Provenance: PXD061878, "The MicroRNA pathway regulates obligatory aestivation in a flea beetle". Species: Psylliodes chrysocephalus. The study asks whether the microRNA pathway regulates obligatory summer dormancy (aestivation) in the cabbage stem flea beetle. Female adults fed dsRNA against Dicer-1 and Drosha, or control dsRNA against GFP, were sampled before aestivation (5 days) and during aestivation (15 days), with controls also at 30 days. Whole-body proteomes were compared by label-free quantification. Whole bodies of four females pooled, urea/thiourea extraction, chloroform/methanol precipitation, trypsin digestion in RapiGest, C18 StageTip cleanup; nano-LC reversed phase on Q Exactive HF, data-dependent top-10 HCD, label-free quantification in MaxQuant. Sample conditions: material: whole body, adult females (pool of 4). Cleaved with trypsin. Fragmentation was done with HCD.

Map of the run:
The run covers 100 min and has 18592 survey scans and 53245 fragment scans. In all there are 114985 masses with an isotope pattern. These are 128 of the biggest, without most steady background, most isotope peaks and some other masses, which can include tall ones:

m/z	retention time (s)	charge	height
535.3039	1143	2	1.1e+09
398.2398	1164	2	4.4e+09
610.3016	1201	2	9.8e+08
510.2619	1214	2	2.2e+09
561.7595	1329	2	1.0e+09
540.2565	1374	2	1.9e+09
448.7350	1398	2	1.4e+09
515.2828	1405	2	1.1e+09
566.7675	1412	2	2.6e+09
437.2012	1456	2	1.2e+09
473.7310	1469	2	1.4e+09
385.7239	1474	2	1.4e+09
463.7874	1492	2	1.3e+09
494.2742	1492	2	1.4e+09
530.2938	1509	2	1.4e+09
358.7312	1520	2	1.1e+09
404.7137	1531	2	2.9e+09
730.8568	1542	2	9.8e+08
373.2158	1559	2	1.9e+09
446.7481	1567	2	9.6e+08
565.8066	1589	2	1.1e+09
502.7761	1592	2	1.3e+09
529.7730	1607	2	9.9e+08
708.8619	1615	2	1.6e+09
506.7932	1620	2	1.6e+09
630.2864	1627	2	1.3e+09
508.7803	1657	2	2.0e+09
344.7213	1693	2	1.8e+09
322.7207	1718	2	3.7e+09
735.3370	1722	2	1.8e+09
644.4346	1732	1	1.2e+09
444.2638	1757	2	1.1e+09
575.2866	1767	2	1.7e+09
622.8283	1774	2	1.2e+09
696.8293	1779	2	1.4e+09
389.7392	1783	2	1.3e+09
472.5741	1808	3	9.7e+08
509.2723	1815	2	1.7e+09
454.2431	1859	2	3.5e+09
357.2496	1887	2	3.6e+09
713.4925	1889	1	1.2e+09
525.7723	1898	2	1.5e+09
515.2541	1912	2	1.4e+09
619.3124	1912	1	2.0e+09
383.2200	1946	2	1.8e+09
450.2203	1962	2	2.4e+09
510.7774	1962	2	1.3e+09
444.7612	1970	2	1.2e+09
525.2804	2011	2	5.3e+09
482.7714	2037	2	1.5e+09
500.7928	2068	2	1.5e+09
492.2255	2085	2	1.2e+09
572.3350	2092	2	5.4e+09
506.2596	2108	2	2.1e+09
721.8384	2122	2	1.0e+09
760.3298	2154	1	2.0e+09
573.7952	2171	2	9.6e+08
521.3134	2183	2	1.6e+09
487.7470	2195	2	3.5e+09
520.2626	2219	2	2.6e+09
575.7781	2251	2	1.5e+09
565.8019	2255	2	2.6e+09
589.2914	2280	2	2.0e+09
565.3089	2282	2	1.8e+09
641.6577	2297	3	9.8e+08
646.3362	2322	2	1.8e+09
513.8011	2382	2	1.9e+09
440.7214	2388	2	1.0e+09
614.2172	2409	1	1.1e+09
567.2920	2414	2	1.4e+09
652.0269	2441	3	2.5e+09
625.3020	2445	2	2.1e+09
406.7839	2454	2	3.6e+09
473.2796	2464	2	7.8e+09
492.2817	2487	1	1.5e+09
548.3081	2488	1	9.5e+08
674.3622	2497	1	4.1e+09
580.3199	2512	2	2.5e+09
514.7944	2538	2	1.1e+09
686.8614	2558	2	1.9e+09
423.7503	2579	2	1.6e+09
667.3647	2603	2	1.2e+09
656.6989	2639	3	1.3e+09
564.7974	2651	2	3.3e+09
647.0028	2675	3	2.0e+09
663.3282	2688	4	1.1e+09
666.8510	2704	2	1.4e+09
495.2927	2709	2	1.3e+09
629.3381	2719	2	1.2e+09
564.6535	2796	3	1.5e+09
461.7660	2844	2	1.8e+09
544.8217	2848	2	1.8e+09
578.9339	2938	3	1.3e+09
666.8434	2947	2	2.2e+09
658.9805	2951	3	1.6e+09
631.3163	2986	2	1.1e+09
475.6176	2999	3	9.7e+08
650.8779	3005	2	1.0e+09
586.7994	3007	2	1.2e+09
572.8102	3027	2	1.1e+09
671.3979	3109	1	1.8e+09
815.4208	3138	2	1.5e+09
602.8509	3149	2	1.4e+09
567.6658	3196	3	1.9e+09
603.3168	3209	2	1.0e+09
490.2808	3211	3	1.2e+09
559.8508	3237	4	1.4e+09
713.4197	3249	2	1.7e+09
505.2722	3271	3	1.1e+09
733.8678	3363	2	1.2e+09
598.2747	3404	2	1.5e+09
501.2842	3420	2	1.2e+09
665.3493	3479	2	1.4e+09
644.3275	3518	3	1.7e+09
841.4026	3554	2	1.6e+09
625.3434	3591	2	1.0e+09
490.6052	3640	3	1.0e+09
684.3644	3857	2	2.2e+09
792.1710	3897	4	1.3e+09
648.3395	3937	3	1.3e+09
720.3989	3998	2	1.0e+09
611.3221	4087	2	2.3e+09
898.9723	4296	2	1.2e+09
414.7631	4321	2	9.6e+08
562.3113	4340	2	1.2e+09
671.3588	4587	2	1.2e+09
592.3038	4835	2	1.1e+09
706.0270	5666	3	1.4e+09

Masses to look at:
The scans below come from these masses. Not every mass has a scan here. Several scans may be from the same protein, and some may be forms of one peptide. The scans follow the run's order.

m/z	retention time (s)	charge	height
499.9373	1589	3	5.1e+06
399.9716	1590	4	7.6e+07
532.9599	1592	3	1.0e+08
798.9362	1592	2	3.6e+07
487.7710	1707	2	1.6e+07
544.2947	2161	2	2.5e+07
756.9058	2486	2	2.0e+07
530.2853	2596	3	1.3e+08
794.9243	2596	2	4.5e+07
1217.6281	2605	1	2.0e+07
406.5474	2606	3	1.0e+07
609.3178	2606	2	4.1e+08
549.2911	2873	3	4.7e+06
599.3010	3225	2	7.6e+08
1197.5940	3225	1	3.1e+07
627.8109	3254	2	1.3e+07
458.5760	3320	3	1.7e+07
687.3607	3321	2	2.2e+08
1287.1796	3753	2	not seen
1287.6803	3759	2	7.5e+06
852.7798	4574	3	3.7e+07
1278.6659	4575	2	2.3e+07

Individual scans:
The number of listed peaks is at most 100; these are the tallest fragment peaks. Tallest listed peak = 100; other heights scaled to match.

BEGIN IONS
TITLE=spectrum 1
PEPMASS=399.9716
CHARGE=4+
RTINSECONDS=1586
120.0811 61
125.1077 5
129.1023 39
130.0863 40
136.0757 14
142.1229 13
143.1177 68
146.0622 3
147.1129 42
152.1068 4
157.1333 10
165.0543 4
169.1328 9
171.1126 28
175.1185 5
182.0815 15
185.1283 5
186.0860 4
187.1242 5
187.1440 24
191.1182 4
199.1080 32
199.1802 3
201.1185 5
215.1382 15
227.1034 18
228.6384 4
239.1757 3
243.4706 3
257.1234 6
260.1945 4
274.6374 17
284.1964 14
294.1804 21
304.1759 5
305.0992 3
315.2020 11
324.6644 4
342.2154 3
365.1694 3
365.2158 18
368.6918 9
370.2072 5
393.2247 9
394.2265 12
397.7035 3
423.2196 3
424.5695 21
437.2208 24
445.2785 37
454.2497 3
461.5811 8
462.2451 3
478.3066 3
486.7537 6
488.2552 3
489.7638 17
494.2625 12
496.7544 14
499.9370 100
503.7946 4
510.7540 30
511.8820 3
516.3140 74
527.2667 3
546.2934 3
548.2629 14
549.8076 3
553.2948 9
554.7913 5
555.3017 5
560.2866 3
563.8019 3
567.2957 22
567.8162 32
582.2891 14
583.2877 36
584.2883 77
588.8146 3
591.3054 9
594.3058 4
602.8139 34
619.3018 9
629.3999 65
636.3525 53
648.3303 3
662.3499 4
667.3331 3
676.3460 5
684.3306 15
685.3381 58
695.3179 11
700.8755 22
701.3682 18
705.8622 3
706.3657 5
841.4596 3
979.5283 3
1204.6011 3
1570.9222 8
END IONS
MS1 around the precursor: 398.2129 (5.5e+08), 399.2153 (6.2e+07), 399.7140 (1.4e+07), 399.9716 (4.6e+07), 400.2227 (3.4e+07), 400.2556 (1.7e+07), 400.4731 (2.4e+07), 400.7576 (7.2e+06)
ID: VPEHQRPQFLAFK, probability 99%
Peak labels:
y1 147.1129
y2 294.1804
y3 365.2158
y4 478.3066
y8 2+ 503.7946
y9 2+ 567.8162
y10 2+ 636.3525
y10 3+ 424.5695
y11 2+ 700.8755
y12 3+ 499.9370
b8 2+ 486.7537
b9 2+ 560.2866
y1-H2O 129.1023
y1-NH3 130.0863
a2 169.1328
imm F 120.0811

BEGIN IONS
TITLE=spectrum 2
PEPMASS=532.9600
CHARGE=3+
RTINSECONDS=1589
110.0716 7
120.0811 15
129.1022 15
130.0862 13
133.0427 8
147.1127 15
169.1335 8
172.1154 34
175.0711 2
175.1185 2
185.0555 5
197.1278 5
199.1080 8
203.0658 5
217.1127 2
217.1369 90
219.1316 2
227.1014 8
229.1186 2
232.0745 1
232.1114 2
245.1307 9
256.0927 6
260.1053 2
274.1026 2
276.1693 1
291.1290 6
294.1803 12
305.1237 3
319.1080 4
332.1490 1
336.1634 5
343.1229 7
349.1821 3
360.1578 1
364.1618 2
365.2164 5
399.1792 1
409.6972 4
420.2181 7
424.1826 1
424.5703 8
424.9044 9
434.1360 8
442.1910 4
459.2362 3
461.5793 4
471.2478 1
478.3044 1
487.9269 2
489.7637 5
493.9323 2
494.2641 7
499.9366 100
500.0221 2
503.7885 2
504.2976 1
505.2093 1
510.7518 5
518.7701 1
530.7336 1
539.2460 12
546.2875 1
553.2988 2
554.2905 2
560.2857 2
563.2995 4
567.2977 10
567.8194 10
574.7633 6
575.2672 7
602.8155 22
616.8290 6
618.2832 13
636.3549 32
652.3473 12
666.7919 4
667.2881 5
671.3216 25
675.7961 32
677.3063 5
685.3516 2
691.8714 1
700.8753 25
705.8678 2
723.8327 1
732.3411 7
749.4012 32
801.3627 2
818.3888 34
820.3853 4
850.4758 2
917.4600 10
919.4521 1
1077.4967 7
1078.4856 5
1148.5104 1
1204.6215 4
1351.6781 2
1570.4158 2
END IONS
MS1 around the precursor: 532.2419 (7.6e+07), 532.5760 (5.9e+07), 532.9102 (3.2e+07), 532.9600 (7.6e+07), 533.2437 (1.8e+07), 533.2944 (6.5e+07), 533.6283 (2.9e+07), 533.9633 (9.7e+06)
The same neutral mass as scan 1, in a different charge state and at about the same time. Recurring here: scan 1's y3, y4, y8 2+, y9 2+, y10 2+, y10 3+, y11 2+ and y12 3+.
ID: VPEHQRPQFLAFK, probability 99%
Peak labels:
y1 147.1127
y2 294.1803
y3 365.2164
y4 478.3044
y7 850.4758
y8 2+ 503.7885
y9 2+ 567.8194
y10 2+ 636.3549
y10 3+ 424.5703
y11 2+ 700.8753
y12 2+ 749.4012
y12 3+ 499.9366
b2 197.1278
b9 2+ 560.2857
b10 2+ 616.8290
b11 2+ 652.3473
y1-H2O 129.1022
y1-NH3 130.0862
y2-H2O 276.1693
y11-H2O 2+ 691.8714
a2 169.1335
internal PEH 364.1618
imm H 110.0716
imm F 120.0811
y10 3+ isotope 424.9044
Probable co-eluting peptide: MIDSAC[Carbamidomethyl]VFHNASSR [z=3] - y1 175.1185, b2 245.1307, y3 349.1821, b3 360.1578, y4 420.2181, y6 671.3216, y7 818.3888, y8 917.4600

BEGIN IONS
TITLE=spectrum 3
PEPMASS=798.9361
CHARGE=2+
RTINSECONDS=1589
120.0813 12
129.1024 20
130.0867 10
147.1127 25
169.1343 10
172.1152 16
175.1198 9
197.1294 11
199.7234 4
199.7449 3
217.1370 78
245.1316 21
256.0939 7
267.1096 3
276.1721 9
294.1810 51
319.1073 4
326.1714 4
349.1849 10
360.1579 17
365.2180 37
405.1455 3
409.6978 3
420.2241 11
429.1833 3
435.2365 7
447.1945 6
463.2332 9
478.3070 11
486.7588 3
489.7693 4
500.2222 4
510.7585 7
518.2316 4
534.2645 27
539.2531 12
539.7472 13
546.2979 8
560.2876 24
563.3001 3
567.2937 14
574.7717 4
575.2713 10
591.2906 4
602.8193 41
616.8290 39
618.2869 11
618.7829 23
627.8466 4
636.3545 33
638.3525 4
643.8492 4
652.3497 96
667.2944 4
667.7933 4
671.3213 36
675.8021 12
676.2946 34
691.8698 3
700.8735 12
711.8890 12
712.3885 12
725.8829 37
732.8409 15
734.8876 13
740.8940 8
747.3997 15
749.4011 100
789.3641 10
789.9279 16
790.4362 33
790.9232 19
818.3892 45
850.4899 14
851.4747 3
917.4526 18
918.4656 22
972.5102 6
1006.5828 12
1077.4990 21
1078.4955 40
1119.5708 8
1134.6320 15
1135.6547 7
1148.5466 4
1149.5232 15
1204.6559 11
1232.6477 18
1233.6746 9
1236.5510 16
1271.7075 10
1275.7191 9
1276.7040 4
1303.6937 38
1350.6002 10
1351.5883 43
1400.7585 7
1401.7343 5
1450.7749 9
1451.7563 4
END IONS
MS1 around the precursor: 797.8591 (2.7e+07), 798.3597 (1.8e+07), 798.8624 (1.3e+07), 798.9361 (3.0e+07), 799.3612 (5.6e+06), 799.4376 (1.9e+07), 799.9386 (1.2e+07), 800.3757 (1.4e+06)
Same neutral mass as scan 1, in a different charge state and at about the same time. The peaks in common include that scan's b8 2+, b9 2+, y1, y2, y3, y4, y10 2+ and y11 2+.
ID: VPEHQRPQFLAFK, probability 99%
Peak labels:
y1 147.1127
y2 294.1810
y3 365.2180
y4 478.3070
y7 850.4899
y8 1006.5828
y9 1134.6320
y10 1271.7075
y10 2+ 636.3545
y11 1400.7585
y11 2+ 700.8735
y12 2+ 749.4011
b2 197.1294
b3 326.1714
b4 463.2332
b5 591.2906
b6 747.3997
b8 972.5102
b8 2+ 486.7588
b9 1119.5708
b9 2+ 560.2876
b10 1232.6477
b10 2+ 616.8290
b11 1303.6937
b11 2+ 652.3497
b12 1450.7749
b12 2+ 725.8829
y1-H2O 129.1024
y1-NH3 130.0867
y2-H2O 276.1721
y10-NH3 2+ 627.8466
y11-H2O 2+ 691.8698
y12-NH3 2+ 740.8940
a2 169.1343
a4 435.2365
a10 1204.6559
p-H2O 2+ 789.9279
p-NH3 2+ 790.4362
internal EH 267.1096
imm F 120.0813
Probable co-eluting peptide: MIDSAC[Carbamidomethyl]VFHNASSR [z=2] - y1 175.1198, b2 245.1316, y3 349.1849, b3 360.1579, y4 420.2241, b4 447.1945, b5 518.2316, y5 534.2645, y6 671.3213, y7 818.3892

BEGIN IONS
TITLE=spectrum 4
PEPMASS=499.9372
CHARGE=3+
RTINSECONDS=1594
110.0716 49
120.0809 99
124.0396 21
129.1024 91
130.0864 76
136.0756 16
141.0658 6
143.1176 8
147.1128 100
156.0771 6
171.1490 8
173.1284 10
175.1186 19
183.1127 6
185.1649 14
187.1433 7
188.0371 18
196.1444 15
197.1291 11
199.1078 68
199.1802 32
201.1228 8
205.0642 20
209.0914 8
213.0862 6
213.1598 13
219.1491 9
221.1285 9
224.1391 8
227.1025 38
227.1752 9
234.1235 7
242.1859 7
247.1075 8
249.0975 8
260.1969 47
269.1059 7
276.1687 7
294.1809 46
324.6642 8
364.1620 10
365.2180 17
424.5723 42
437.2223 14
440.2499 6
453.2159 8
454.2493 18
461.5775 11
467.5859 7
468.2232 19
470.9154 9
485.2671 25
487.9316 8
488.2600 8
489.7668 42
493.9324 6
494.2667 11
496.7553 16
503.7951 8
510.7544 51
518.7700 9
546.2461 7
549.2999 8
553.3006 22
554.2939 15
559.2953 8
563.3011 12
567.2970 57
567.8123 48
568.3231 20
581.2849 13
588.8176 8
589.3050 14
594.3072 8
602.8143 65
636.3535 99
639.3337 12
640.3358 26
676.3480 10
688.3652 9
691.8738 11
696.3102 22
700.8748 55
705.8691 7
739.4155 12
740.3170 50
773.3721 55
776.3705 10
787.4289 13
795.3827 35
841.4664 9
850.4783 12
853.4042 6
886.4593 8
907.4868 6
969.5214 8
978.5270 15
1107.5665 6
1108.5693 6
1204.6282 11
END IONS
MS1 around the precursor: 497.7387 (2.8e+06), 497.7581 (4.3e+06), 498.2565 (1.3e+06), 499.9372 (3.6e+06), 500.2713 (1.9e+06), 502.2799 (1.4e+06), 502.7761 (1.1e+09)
Relative to scan 1, this peptide measures about 99.07 Da lighter. The two peak together, so the shorter may have broken off the longer in the ion source. Recurring here: that scan's y1, y2, y3, y8 2+, y10 2+, y10 3+ and y11 2+. Shifted by that mass, divided by the ion's charge: that scan's b8 2+ to 437.2223 (b7 2+ here), b9 2+ to 510.7544 (b8 2+ here).
ID: PEHQRPQFLAFK, probability 99%
Peak labels:
y1 147.1128
y2 294.1809
y3 365.2180
y3 2+ 183.1127
y7 850.4783
y8 2+ 503.7951
y10 2+ 636.3535
y10 3+ 424.5723
y11 2+ 700.8748
y11 3+ 467.5859
b2 227.1025
b3 364.1620
b5 2+ 324.6642
b7 2+ 437.2223
b8 2+ 510.7544
b9 2+ 567.2970
b10 1204.6282
b10 2+ 602.8143
b11 2+ 676.3480
y1-H2O 129.1024
y1-NH3 130.0864
y2-H2O 276.1687
y11-H2O 2+ 691.8738
b2-H2O 209.0914
b10-NH3 2+ 594.3072
a2 199.1078
p-H2O 3+ 493.9324
imm H 110.0716
imm F 120.0809
p-H2O 3+ isotope 494.2667

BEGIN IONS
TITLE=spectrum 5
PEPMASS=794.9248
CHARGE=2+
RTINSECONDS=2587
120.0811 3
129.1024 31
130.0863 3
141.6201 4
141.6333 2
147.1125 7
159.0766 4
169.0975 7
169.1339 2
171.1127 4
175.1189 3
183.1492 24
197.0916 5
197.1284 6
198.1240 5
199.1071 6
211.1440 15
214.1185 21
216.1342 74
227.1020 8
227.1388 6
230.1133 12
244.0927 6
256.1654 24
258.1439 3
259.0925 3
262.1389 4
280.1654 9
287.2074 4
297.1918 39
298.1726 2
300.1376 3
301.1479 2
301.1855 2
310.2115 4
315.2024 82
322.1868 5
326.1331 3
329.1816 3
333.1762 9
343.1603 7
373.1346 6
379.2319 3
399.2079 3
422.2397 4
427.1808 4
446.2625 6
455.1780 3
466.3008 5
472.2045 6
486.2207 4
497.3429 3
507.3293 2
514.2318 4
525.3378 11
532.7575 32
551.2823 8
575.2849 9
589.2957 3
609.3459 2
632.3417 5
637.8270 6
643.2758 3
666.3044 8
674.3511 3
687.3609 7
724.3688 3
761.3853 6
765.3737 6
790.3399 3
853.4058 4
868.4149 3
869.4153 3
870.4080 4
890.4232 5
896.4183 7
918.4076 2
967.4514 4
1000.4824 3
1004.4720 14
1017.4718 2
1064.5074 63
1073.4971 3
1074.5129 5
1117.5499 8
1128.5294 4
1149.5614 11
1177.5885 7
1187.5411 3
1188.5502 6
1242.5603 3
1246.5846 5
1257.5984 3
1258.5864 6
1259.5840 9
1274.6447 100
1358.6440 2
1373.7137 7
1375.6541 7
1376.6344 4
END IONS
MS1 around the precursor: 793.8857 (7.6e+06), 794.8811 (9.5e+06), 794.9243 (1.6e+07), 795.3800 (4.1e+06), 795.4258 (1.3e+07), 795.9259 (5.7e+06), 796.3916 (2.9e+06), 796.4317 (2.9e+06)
ID: SKVPLPAMVDEFQK, probability 99%
Peak labels:
y1 147.1125
y3 422.2397
y4 551.2823
y5 666.3044
y6 765.3737
y7 896.4183
y8 967.4514
y9 1064.5074
y9 2+ 532.7575
y10 1177.5885
y10 2+ 589.2957
y11 1274.6447
y11 2+ 637.8270
y12 1373.7137
y12 2+ 687.3609
b2 216.1342
b3 315.2024
b5 525.3378
y1-H2O 129.1024
y1-NH3 130.0863
y2-NH3 258.1439
b2-H2O 198.1240
b2-NH3 199.1071
b3-H2O 297.1918
b3-NH3 298.1726
b5-H2O 507.3293
a3 287.2074
a5 497.3429
internal PA 169.0975
internal VP-CO 169.1339
internal PL-CO 183.1492
internal VP 197.1284
internal PL 211.1440
internal PAM 300.1376
internal VPL 310.2115
internal PLPA 379.2319
internal PAMV 399.2079
internal PAMVD 514.2318
internal PLPAMV 609.3459
internal PAMVDE 643.2758
imm F 120.0811
Probable co-eluting peptide: VNEEINEEWLADK [z=2] - b2 214.1185, y2 262.1389, y3 333.1762, b3 343.1603, y4 446.2625, b4 472.2045, y5 632.3417, y6 761.3853, y7 890.4232, y8 1004.4720, y9 1117.5499

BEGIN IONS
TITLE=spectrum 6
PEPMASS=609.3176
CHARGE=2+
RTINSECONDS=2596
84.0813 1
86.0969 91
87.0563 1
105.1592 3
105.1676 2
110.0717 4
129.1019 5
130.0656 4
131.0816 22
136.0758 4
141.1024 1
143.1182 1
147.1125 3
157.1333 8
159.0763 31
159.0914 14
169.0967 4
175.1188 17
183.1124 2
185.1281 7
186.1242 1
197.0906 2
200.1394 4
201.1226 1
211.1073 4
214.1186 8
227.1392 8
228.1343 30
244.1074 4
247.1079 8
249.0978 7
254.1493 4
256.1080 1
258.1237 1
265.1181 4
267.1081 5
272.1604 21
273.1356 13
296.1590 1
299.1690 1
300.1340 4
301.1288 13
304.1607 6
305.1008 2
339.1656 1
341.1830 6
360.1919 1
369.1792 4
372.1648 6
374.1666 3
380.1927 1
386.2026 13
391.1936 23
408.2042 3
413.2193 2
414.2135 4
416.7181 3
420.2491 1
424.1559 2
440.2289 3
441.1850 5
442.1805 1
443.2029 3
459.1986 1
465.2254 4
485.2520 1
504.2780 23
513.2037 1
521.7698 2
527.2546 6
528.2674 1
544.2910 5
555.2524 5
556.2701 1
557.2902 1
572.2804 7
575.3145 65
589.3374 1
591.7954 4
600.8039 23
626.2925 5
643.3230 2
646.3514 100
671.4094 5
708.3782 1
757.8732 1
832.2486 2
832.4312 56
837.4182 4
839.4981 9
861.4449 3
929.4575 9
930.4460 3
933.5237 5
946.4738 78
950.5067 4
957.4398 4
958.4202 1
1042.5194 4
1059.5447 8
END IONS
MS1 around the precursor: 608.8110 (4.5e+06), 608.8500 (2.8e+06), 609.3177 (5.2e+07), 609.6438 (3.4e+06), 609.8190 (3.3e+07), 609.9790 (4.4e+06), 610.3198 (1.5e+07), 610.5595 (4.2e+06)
ID: SAINWAALSER, probability 99%
Peak labels:
y1 175.1188
y2 304.1607
y3 391.1936
y4 504.2780
y5 575.3145
y6 646.3514
y7 832.4312
y7 2+ 416.7181
y8 946.4738
b2 159.0763
b3 272.1604
b4 386.2026
b5 572.2804
b6 643.3230
y3-NH3 374.1666
y7-NH3 2+ 408.2042
y8-NH3 2+ 465.2254
y9-NH3 2+ 521.7698
y10-NH3 2+ 557.2902
b3-H2O 254.1493
b4-NH3 369.1792
b5-NH3 555.2524
b6-NH3 626.2925
a2 131.0816
a5 544.2910
p-NH3 2+ 600.8039
internal AI-CO 157.1333
internal LS-H2O 183.1124
internal AI 185.1281
internal IN-CO 200.1394
internal LS 201.1226
internal IN 228.1343
internal WA 258.1237
internal NW-CO 273.1356
internal AIN 299.1690
internal NW 301.1288
internal NWA 372.1648
internal INW 414.2135
internal NWAA 443.2029
internal AINW 485.2520
imm L/I 86.0969
imm N 87.0563
imm W 159.0914

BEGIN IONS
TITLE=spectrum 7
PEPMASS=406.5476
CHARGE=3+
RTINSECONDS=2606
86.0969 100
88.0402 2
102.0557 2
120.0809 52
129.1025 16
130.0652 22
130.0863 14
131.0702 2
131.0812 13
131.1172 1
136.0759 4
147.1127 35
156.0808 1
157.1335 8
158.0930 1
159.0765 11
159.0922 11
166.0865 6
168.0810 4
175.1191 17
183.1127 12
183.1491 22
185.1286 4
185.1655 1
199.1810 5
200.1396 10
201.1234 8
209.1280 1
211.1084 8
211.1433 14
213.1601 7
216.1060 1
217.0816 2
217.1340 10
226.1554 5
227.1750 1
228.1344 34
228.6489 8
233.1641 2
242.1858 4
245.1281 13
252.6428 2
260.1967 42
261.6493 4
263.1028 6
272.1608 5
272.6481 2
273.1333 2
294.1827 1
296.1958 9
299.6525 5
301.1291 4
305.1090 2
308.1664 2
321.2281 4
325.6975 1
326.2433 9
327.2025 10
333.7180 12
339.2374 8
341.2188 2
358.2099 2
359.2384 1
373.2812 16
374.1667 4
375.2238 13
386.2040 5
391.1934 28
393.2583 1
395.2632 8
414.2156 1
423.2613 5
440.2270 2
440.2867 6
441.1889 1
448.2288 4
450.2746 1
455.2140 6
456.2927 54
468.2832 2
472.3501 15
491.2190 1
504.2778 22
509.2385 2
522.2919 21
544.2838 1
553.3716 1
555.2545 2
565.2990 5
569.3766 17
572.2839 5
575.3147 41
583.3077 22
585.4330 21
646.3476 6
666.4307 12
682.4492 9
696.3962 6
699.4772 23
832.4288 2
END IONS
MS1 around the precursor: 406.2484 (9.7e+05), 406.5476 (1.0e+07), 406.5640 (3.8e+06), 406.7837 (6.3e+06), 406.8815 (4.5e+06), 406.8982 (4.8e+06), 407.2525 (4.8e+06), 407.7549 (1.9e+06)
Same neutral mass as scan 6, in a different charge state and at about the same time. Shared peaks include that scan's b4, b5, y1, y3, y4, y5, y6 and y7.
ID: SAINWAALSER, probability 99%
Peak labels:
y1 175.1191
y3 391.1934
y4 504.2778
y4 2+ 252.6428
y5 575.3147
y6 646.3476
y7 832.4288
b2 159.0765
b3 272.1608
b4 386.2040
b5 572.2839
y1-NH3 158.0930
y3-NH3 374.1667
b5-NH3 555.2545
a2 131.0812
a4 358.2099
a5 544.2838
internal INW 414.2156
imm L/I 86.0969
imm E 102.0557
imm W 159.0922

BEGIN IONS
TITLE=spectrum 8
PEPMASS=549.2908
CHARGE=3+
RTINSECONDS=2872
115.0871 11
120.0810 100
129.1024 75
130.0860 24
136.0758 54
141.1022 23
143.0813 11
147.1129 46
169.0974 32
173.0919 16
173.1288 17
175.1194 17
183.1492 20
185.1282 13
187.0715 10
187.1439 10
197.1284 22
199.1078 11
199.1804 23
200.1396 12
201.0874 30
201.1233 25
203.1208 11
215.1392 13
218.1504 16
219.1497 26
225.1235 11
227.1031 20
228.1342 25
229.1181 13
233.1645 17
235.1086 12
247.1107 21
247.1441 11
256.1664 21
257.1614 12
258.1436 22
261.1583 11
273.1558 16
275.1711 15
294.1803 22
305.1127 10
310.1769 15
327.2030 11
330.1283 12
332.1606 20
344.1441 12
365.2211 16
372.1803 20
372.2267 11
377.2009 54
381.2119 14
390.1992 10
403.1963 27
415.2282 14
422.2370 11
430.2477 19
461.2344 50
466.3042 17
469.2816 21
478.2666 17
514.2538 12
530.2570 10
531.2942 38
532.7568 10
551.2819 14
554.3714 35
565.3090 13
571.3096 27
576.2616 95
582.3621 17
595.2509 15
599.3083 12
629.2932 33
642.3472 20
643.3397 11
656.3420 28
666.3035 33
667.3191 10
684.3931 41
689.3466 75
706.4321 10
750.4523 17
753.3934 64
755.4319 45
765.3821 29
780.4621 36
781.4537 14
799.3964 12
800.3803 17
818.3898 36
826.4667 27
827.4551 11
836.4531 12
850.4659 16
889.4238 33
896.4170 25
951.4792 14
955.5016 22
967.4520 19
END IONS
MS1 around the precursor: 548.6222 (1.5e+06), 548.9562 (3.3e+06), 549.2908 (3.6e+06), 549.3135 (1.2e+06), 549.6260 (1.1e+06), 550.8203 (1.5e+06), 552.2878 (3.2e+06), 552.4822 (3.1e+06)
Relative to scan 5, the neutral mass is about 57.02 Da heavier. Shared peaks include scan 5's y1, y3, y4, y5, y6, y7, y8 and y9 2+. Shifted by that mass: scan 5's b2 to 273.1558, b3 to 372.2267, b5 to 582.3621.
ID: [Carbamidomethyl]-SKVPLPAMVDEFQK, probability 70% or something else, probability 30%
Peak labels:
y1 147.1129
y2 275.1711
y3 422.2370
y4 551.2819
y5 666.3035
y6 765.3821
y7 896.4170
y8 967.4520
y9 2+ 532.7568
b2 273.1558
b3 372.2267
b4 469.2816
b5 582.3621
b7 750.4523
y1-H2O 129.1024
y1-NH3 130.0860
y2-H2O 257.1614
y2-NH3 258.1436
imm F 120.0810

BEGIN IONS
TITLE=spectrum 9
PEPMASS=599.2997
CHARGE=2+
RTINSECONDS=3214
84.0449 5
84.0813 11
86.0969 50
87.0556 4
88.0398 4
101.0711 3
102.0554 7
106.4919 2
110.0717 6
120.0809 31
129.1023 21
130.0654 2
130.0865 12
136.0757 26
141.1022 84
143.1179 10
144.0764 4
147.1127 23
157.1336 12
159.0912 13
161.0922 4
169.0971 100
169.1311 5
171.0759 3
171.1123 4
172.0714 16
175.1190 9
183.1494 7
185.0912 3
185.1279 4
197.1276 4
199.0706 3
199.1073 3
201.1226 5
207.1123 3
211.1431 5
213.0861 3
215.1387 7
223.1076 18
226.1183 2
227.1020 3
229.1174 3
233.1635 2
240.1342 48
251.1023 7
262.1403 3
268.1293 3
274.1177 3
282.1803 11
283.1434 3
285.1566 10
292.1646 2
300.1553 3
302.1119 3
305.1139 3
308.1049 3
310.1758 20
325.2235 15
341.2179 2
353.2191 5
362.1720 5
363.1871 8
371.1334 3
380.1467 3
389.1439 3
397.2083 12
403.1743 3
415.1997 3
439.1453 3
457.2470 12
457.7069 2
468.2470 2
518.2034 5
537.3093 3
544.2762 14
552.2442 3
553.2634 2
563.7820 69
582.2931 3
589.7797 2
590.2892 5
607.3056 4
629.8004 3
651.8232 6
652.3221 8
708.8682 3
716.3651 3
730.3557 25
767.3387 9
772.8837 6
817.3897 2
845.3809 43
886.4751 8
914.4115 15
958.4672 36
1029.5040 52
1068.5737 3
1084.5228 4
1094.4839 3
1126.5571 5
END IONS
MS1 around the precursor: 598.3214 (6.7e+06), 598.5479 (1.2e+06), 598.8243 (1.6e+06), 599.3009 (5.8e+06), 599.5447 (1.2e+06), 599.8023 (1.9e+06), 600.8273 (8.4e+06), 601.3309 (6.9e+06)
ID: APAIDWSFYK, probability 99%
Peak labels:
y1 147.1127
y2 310.1758
y3 457.2470
y4 544.2762
y5 730.3557
y6 845.3809
y7 958.4672
y8 1029.5040
y9 1126.5571
y9 2+ 563.7820
b2 169.0971
b3 240.1342
b4 353.2191
b5 468.2470
y1-H2O 129.1023
y1-NH3 130.0865
y2-H2O 292.1646
a2 141.1022
a4 325.2235
p-H2O 2+ 590.2892
internal AI-CO 157.1336
internal AI 185.1279
internal ID-CO 201.1226
internal ID 229.1174
internal WS 274.1177
internal PAI 282.1803
internal AID 300.1553
internal DW 302.1119
internal DWS-H2O 371.1334
internal DWS 389.1439
internal PAID 397.2083
internal IDW 415.1997
imm K-NH3 84.0813
imm L/I 86.0969
imm D 88.0398
imm F 120.0809
imm Y 136.0757
imm W 159.0912

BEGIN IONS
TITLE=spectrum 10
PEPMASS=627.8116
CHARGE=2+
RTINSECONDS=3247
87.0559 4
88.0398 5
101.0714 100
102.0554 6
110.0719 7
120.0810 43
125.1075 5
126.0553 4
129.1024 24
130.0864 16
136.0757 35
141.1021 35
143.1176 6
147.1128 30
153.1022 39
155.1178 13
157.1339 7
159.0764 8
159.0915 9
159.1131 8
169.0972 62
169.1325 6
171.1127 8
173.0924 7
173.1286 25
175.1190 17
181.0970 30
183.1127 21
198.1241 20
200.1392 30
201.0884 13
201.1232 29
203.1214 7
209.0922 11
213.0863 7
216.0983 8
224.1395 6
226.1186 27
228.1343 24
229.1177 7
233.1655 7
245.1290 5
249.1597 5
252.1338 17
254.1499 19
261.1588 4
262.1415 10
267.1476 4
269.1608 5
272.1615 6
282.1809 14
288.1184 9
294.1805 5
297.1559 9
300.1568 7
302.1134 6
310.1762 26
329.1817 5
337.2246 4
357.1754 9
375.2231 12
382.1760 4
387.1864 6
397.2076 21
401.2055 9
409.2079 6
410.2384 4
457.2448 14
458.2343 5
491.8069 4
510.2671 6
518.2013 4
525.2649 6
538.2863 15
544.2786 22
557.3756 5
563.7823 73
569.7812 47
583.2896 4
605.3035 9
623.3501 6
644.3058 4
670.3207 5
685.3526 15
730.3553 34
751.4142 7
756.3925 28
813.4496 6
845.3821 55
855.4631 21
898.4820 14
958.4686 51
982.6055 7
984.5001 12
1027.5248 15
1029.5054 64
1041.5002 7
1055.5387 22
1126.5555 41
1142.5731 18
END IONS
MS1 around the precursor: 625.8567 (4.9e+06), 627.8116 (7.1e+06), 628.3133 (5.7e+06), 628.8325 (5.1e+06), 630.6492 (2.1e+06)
Against scan 9, this peptide measures about 57.02 Da heavier. Recurring here: scan 9's y3, y4, y5, y6, y7, y8, y9 and y9 2+. Shifted by that mass: scan 9's b2 to 226.1186, b3 to 297.1559, b4 to 410.2384, b5 to 525.2649.
ID: [Carbamidomethyl]-APAIDWSFYK, probability 85% or something else, probability 15%
Peak labels:
y1 147.1128
y2 310.1762
y3 457.2448
y4 544.2786
y5 730.3553
y6 845.3821
y7 958.4686
y8 1029.5054
y9 1126.5555
y9 2+ 563.7823
b2 226.1186
b3 297.1559
b4 410.2384
b5 525.2649
y1-H2O 129.1024
y1-NH3 130.0864
a1 101.0714
a2 198.1241
a3 269.1608
internal PA-CO 141.1021
internal PA 169.0972
internal ID-CO 201.1232
internal ID 229.1177
internal PAI 282.1809
internal AID 300.1568
internal DW 302.1134
internal PAID 397.2076
internal PAIDW 583.2896
internal PAIDWS 670.3207
imm D 88.0398
imm F 120.0810
imm Y 136.0757
imm W 159.0915

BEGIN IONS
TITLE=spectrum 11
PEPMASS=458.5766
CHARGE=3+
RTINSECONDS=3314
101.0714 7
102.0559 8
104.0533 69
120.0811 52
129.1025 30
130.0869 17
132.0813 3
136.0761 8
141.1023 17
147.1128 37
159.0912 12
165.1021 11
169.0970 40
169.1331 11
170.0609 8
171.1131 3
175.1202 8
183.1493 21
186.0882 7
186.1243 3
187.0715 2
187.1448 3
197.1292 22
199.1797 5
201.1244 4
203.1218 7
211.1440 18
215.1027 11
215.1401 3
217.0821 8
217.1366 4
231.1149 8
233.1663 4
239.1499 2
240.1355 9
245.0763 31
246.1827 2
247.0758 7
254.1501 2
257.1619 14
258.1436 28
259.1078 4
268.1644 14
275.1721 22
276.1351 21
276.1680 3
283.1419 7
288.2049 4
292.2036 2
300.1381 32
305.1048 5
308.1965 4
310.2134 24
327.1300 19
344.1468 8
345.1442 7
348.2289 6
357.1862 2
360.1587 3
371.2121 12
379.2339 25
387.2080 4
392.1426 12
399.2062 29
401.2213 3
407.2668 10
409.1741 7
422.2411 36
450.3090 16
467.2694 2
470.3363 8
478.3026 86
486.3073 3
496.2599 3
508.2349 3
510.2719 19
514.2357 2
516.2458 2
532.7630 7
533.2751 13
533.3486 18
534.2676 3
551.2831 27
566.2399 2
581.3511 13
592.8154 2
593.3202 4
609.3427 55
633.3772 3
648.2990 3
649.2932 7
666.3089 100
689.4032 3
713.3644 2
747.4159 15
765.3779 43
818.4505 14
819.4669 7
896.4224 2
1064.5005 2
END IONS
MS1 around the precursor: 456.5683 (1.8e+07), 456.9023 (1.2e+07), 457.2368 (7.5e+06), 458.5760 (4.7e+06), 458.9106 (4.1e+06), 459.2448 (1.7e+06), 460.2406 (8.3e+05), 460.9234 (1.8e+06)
Compared with scan 5, the neutral mass is about 215.13 Da lighter. Shared peaks include that scan's y1, y3, y4, y5, y6, y7, y9 and y9 2+. Moved by the same mass: that scan's b5 to 310.2134 (b3 here).
ID: VPLPAMVDEFQK, probability 99%
Peak labels:
y1 147.1128
y2 275.1721
y3 422.2411
y4 551.2831
y5 666.3089
y6 765.3779
y7 896.4224
y9 1064.5005
y9 2+ 532.7630
b2 197.1292
b3 310.2134
b4 407.2668
b5 478.3026
b6 609.3427
y1-H2O 129.1025
y1-NH3 130.0869
y2-H2O 257.1619
y2-NH3 258.1436
y4-H2O 533.2751
y5-H2O 648.2990
b3-H2O 292.2036
a2 169.1331
a5 450.3090
a6 581.3511
internal PA-CO 141.1023
internal PA 169.0970
internal PL-CO 183.1493
internal MV-CO 203.1218
internal PL 211.1440
internal VD 215.1027
internal DE-CO 217.0821
internal MV 231.1149
internal DE 245.0763
internal FQ 276.1351
internal PAM 300.1381
internal PLP 308.1965
internal VDE 344.1468
internal PLPA 379.2339
internal PAMV 399.2062
internal PLPAM 510.2719
internal PAMVD 514.2357
imm Q 101.0714
imm E 102.0559
imm M 104.0533
imm F 120.0811

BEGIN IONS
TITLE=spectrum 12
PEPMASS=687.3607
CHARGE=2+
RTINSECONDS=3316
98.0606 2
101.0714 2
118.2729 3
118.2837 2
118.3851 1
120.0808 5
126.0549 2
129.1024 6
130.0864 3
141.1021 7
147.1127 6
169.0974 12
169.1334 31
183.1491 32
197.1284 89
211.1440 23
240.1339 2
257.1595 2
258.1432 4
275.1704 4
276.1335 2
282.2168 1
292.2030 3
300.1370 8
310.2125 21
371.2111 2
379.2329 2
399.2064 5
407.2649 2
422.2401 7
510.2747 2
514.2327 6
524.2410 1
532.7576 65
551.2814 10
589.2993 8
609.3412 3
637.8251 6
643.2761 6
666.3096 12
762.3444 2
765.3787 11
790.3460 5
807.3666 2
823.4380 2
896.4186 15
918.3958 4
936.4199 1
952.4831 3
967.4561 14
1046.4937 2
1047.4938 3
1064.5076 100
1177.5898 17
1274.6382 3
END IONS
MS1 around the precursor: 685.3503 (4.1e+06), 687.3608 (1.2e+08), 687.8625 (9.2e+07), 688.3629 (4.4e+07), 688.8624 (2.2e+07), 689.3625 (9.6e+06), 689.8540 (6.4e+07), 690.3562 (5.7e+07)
Same neutral mass as scan 11, at another charge and at about the same time. The peaks in common include scan 11's y2, y3, y4, y5, y6, y7, y9 and y9 2+.
ID: VPLPAMVDEFQK, probability 99%
Peak labels:
y1 147.1127
y2 275.1704
y3 422.2401
y4 551.2814
y5 666.3096
y6 765.3787
y7 896.4186
y8 967.4561
y9 1064.5076
y9 2+ 532.7576
y10 1177.5898
y10 2+ 589.2993
y11 1274.6382
y11 2+ 637.8251
b2 197.1284
b3 310.2125
b4 407.2649
b6 609.3412
b8 823.4380
b9 952.4831
y1-H2O 129.1024
y1-NH3 130.0864
y2-H2O 257.1595
y2-NH3 258.1432
y9-H2O 1046.4937
y9-NH3 2+ 524.2410
b3-H2O 292.2030
a2 169.1334
a3 282.2168
internal PA-CO 141.1021
internal PA 169.0974
internal PL-CO 183.1491
internal PL 211.1440
internal FQ 276.1335
internal PAM 300.1370
internal PLPA 379.2329
internal PAMV 399.2064
internal PLPAM 510.2747
internal PAMVD 514.2327
internal PAMVDE 643.2761
imm Q 101.0714
imm F 120.0808
y9-H2O isotope 1047.4938

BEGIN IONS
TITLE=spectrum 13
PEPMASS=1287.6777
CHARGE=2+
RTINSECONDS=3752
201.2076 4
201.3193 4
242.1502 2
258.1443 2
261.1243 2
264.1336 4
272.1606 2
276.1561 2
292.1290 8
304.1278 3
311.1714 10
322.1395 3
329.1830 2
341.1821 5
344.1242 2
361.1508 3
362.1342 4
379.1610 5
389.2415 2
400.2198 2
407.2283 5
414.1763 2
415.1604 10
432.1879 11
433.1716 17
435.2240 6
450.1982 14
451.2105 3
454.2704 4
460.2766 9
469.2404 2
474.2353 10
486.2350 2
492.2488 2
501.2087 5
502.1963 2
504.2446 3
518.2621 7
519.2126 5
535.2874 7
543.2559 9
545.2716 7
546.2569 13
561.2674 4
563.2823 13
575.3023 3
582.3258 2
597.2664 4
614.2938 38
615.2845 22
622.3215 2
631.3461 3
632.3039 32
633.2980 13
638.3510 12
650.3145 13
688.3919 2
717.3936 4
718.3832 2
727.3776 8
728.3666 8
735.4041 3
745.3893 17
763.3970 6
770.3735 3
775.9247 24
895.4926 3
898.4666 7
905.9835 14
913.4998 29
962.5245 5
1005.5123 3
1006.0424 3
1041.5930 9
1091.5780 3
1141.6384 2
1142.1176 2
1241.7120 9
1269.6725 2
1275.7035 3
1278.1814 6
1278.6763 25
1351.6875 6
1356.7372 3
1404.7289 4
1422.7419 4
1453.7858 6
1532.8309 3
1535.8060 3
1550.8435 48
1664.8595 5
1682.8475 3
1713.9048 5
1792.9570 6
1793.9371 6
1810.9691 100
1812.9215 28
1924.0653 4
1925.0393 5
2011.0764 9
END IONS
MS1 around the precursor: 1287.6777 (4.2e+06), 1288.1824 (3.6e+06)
ID: QYSAISIPYPPDTVKPQLDALEK with an M+1 precursor, probability 99%
Peak labels:
y2 276.1561
y3 389.2415
y4 460.2766
y5 575.3023
y6 688.3919
y8 913.4998
y9 1041.5930
y11 1241.7120
y12 1356.7372
y13 1453.7858
y14 1550.8435
y14 2+ 775.9247
y15 1713.9048
y16 1810.9691
y16 2+ 905.9835
y17 2+ 962.5245
y18 2011.0764
y18 2+ 1006.0424
b2 292.1290
b3 379.1610
b4 450.1982
b5 563.2823
b6 650.3145
b7 763.3970
y2-H2O 258.1443
y8-H2O 895.4926
y14-H2O 1532.8309
y16-H2O 1792.9570
y16-NH3 1793.9371
b3-H2O 361.1508
b3-NH3 362.1342
b4-H2O 432.1879
b4-NH3 433.1716
b5-H2O 545.2716
b5-NH3 546.2569
b6-H2O 632.3039
b7-H2O 745.3893
b9-H2O 1005.5123
a2 264.1336
a5 535.2874
a6 622.3215
a7 735.4041
p-H2O 2+ 1278.1814
p-NH3 2+ 1278.6763
internal QL 242.1502
internal PY 261.1243
internal SAI 272.1606
internal YSA-H2O 304.1278
internal YSA 322.1395
internal YSAI 435.2240
internal PPDTVK 638.3510

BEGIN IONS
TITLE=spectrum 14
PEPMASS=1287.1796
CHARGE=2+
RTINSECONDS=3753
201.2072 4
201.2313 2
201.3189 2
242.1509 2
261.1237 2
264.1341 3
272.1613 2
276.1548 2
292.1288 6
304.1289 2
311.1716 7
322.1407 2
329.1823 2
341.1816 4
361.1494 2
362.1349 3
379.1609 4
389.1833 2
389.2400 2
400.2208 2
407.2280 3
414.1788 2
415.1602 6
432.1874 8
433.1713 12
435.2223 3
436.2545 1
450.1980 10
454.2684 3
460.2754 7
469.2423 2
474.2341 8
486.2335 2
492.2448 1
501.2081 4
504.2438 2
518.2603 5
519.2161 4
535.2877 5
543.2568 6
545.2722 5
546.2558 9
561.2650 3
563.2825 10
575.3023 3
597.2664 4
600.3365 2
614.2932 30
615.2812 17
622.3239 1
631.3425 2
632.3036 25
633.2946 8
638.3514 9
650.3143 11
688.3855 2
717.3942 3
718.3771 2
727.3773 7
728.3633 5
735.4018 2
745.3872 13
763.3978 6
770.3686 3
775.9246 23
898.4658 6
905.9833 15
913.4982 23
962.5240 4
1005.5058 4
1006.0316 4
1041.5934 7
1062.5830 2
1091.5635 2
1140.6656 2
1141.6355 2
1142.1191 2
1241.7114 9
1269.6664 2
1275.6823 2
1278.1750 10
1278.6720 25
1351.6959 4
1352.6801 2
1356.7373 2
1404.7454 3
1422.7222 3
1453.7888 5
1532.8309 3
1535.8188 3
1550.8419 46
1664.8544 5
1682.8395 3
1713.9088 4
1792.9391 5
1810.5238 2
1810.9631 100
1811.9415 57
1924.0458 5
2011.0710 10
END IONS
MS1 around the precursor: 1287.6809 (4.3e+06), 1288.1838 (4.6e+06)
ID: QYSAISIPYPPDTVKPQLDALEK, probability 99%
Peak labels:
y2 276.1548
y3 389.2400
y4 460.2754
y5 575.3023
y6 688.3855
y8 913.4982
y9 1041.5934
y10 1140.6656
y11 1241.7114
y12 1356.7373
y13 1453.7888
y14 1550.8419
y14 2+ 775.9246
y15 1713.9088
y16 1810.9631
y16 2+ 905.9833
y17 1924.0458
y17 2+ 962.5240
y18 2011.0710
y18 2+ 1006.0316
y19 2+ 1062.5830
b2 292.1288
b3 379.1609
b4 450.1980
b5 563.2825
b6 650.3143
b7 763.3978
y14-H2O 1532.8309
y16-H2O 1792.9391
b3-H2O 361.1494
b3-NH3 362.1349
b4-H2O 432.1874
b4-NH3 433.1713
b5-H2O 545.2722
b5-NH3 546.2558
b6-H2O 632.3036
b7-H2O 745.3872
b9-H2O 1005.5058
a2 264.1341
a5 535.2877
a6 622.3239
a7 735.4018
p-H2O 2+ 1278.1750
p-NH3 2+ 1278.6720
internal QL 242.1509
internal PY 261.1237
internal SAI 272.1613
internal YSA-H2O 304.1289
internal YSA 322.1407
internal YSAI 435.2223
internal PPDTVK 638.3514

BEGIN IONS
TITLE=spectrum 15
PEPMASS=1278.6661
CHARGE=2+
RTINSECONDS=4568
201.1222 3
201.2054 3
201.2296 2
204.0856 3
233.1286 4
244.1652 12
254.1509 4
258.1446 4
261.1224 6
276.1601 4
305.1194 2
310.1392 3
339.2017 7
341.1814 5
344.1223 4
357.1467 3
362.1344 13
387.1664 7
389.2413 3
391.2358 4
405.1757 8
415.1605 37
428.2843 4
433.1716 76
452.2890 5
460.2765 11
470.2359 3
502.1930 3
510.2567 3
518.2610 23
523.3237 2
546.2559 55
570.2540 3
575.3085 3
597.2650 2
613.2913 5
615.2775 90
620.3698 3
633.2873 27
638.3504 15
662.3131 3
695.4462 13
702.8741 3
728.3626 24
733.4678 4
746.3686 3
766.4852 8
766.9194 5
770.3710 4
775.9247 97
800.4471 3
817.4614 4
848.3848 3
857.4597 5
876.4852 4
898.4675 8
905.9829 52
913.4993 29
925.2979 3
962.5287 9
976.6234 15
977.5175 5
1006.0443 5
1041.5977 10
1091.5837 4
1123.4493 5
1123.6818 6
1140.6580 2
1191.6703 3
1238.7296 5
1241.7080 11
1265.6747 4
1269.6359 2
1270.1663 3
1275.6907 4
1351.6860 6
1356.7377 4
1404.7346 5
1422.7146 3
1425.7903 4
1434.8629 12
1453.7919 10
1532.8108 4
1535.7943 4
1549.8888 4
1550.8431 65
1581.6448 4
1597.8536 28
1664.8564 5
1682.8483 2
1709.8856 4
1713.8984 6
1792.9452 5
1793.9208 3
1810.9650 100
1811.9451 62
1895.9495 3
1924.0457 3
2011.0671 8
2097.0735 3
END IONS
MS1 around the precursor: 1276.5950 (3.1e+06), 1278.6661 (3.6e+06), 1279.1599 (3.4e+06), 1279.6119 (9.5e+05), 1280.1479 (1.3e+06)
Relative to scan 14, the neutral mass is about 17.03 Da lighter. Recurring here: scan 14's y14 2+, y15, y16, y16 2+, y17, y17 2+, y18 and y18 2+. Shifted by that mass: scan 14's b3 to 362.1344, b4 to 433.1716, b5 to 546.2559, b6 to 633.2873, b7 to 746.3686.
ID: [Gln->pyro-Glu]-QYSAISIPYPPDTVKPQLDALEK, probability 99%
Peak labels:
y2 276.1601
y3 389.2413
y4 460.2765
y5 575.3085
y8 913.4993
y9 1041.5977
y10 1140.6580
y11 1241.7080
y12 1356.7377
y13 1453.7919
y14 1550.8431
y14 2+ 775.9247
y15 1713.8984
y15 2+ 857.4597
y16 1810.9650
y16 2+ 905.9829
y17 1924.0457
y17 2+ 962.5287
y18 2011.0671
y18 2+ 1006.0443
b3 362.1344
b4 433.1716
b5 546.2559
b6 633.2873
b7 746.3686
b19 2097.0735
y2-H2O 258.1446
y14-H2O 1532.8108
y14-H2O 2+ 766.9194
y16-H2O 1792.9452
y16-NH3 1793.9208
b3-H2O 344.1223
b4-H2O 415.1605
b6-H2O 615.2775
b7-H2O 728.3626
a4 405.1757
a5 518.2610
p-NH3 2+ 1270.1663
internal IS 201.1222
internal PY-CO 233.1286
internal PY 261.1224
internal PPD 310.1392
internal PQL 339.2017
internal PPDTV 510.2567
internal PYPPD 570.2540
internal PPDTVK 638.3504

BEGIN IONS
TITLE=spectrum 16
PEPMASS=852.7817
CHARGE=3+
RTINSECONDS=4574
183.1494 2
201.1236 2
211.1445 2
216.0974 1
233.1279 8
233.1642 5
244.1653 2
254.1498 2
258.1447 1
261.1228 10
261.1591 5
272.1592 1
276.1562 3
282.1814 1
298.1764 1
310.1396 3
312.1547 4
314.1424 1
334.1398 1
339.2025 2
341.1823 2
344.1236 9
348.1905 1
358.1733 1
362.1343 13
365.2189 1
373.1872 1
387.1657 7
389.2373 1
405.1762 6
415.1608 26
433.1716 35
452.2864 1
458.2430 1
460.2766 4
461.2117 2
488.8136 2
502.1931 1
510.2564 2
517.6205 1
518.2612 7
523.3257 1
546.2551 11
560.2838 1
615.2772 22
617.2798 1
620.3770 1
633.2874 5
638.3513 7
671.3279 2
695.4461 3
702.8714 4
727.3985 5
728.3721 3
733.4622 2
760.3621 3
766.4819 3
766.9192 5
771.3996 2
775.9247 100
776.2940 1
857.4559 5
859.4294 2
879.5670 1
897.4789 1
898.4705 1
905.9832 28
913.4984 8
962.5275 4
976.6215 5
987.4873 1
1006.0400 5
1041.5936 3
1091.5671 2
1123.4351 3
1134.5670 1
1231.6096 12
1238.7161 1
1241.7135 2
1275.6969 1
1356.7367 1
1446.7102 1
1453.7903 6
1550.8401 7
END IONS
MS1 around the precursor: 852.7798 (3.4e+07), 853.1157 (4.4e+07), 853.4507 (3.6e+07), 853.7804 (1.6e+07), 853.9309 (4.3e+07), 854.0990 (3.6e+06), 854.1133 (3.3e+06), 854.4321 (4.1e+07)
Same neutral mass as scan 15, in a different charge state and at about the same time. Recurring here: that scan's y12, y13, y14, y14 2+, y15 2+, y16 2+, y17 2+ and y18 2+.
ID: [Gln->pyro-Glu]-QYSAISIPYPPDTVKPQLDALEK, probability 99%
Peak labels:
y2 276.1562
y3 389.2373
y4 460.2766
y8 913.4984
y9 1041.5936
y11 1241.7135
y12 1356.7367
y13 1453.7903
y13 2+ 727.3985
y14 1550.8401
y14 2+ 775.9247
y15 2+ 857.4559
y16 2+ 905.9832
y17 2+ 962.5275
y18 2+ 1006.0400
b3 362.1343
b4 433.1716
b5 546.2551
b6 633.2874
y2-H2O 258.1447
y14-H2O 2+ 766.9192
b3-H2O 344.1236
b4-H2O 415.1608
b6-H2O 615.2772
a3 334.1398
a4 405.1762
a5 518.2612
internal IP-CO 183.1494
internal IS 201.1236
internal IP 211.1445
internal PY-CO 233.1279
internal SAI-H2O 254.1498
internal PY 261.1228
internal SAI 272.1592
internal SIP 298.1764
internal PPD 310.1396
internal PQL 339.2025
internal PYP 358.1733
internal PPDTV 510.2564
internal PPDTVK 638.3513

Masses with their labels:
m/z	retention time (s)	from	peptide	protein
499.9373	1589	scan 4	PEHQRPQFLAFK	ATP synthase subunit d, mitochondrial (A0A9P0CL57)
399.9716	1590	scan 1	VPEHQRPQFLAFK	ATP synthase subunit d, mitochondrial (A0A9P0CL57)
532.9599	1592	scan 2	VPEHQRPQFLAFK	ATP synthase subunit d, mitochondrial (A0A9P0CL57)
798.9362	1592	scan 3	VPEHQRPQFLAFK	ATP synthase subunit d, mitochondrial (A0A9P0CL57)
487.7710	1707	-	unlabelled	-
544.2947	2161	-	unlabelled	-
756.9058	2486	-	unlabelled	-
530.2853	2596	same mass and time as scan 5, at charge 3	SKVPLPAMVDEFQK	ATP synthase subunit d, mitochondrial (A0A9P0CL57)
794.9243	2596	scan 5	SKVPLPAMVDEFQK	ATP synthase subunit d, mitochondrial (A0A9P0CL57)
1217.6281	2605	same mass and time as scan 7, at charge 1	SAINWAALSER	ATP synthase subunit d, mitochondrial (A0A9P0CL57)
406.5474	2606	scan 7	SAINWAALSER	ATP synthase subunit d, mitochondrial (A0A9P0CL57)
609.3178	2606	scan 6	SAINWAALSER	ATP synthase subunit d, mitochondrial (A0A9P0CL57)
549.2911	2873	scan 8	[Carbamidomethyl]-SKVPLPAMVDEFQK (uncertain)	ATP synthase subunit d, mitochondrial (A0A9P0CL57), if the peptide is right
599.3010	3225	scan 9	APAIDWSFYK	ATP synthase subunit d, mitochondrial (A0A9P0CL57)
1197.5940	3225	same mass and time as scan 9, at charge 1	APAIDWSFYK	ATP synthase subunit d, mitochondrial (A0A9P0CL57)
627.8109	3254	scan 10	[Carbamidomethyl]-APAIDWSFYK	ATP synthase subunit d, mitochondrial (A0A9P0CL57)
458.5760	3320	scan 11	VPLPAMVDEFQK	ATP synthase subunit d, mitochondrial (A0A9P0CL57)
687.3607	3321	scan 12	VPLPAMVDEFQK	ATP synthase subunit d, mitochondrial (A0A9P0CL57)
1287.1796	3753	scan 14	QYSAISIPYPPDTVKPQLDALEK	ATP synthase subunit d, mitochondrial (A0A9P0CL57)
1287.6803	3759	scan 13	QYSAISIPYPPDTVKPQLDALEK with an M+1 precursor	ATP synthase subunit d, mitochondrial (A0A9P0CL57)
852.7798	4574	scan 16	[Gln->pyro-Glu]-QYSAISIPYPPDTVKPQLDALEK	ATP synthase subunit d, mitochondrial (A0A9P0CL57)
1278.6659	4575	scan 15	[Gln->pyro-Glu]-QYSAISIPYPPDTVKPQLDALEK	ATP synthase subunit d, mitochondrial (A0A9P0CL57)

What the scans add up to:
- Scans 1, 2, 3, 4, 5, 6, 7, 9, 10, 11, 12, 13, 14, 15 and 16: 7 peptides of ATP synthase subunit d, mitochondrial (PSYICH_LOCUS6147, A0A9P0CL57). These scans cover residues 9-32 and 49-95 of its 174 residues. Scan 8 may belong here too.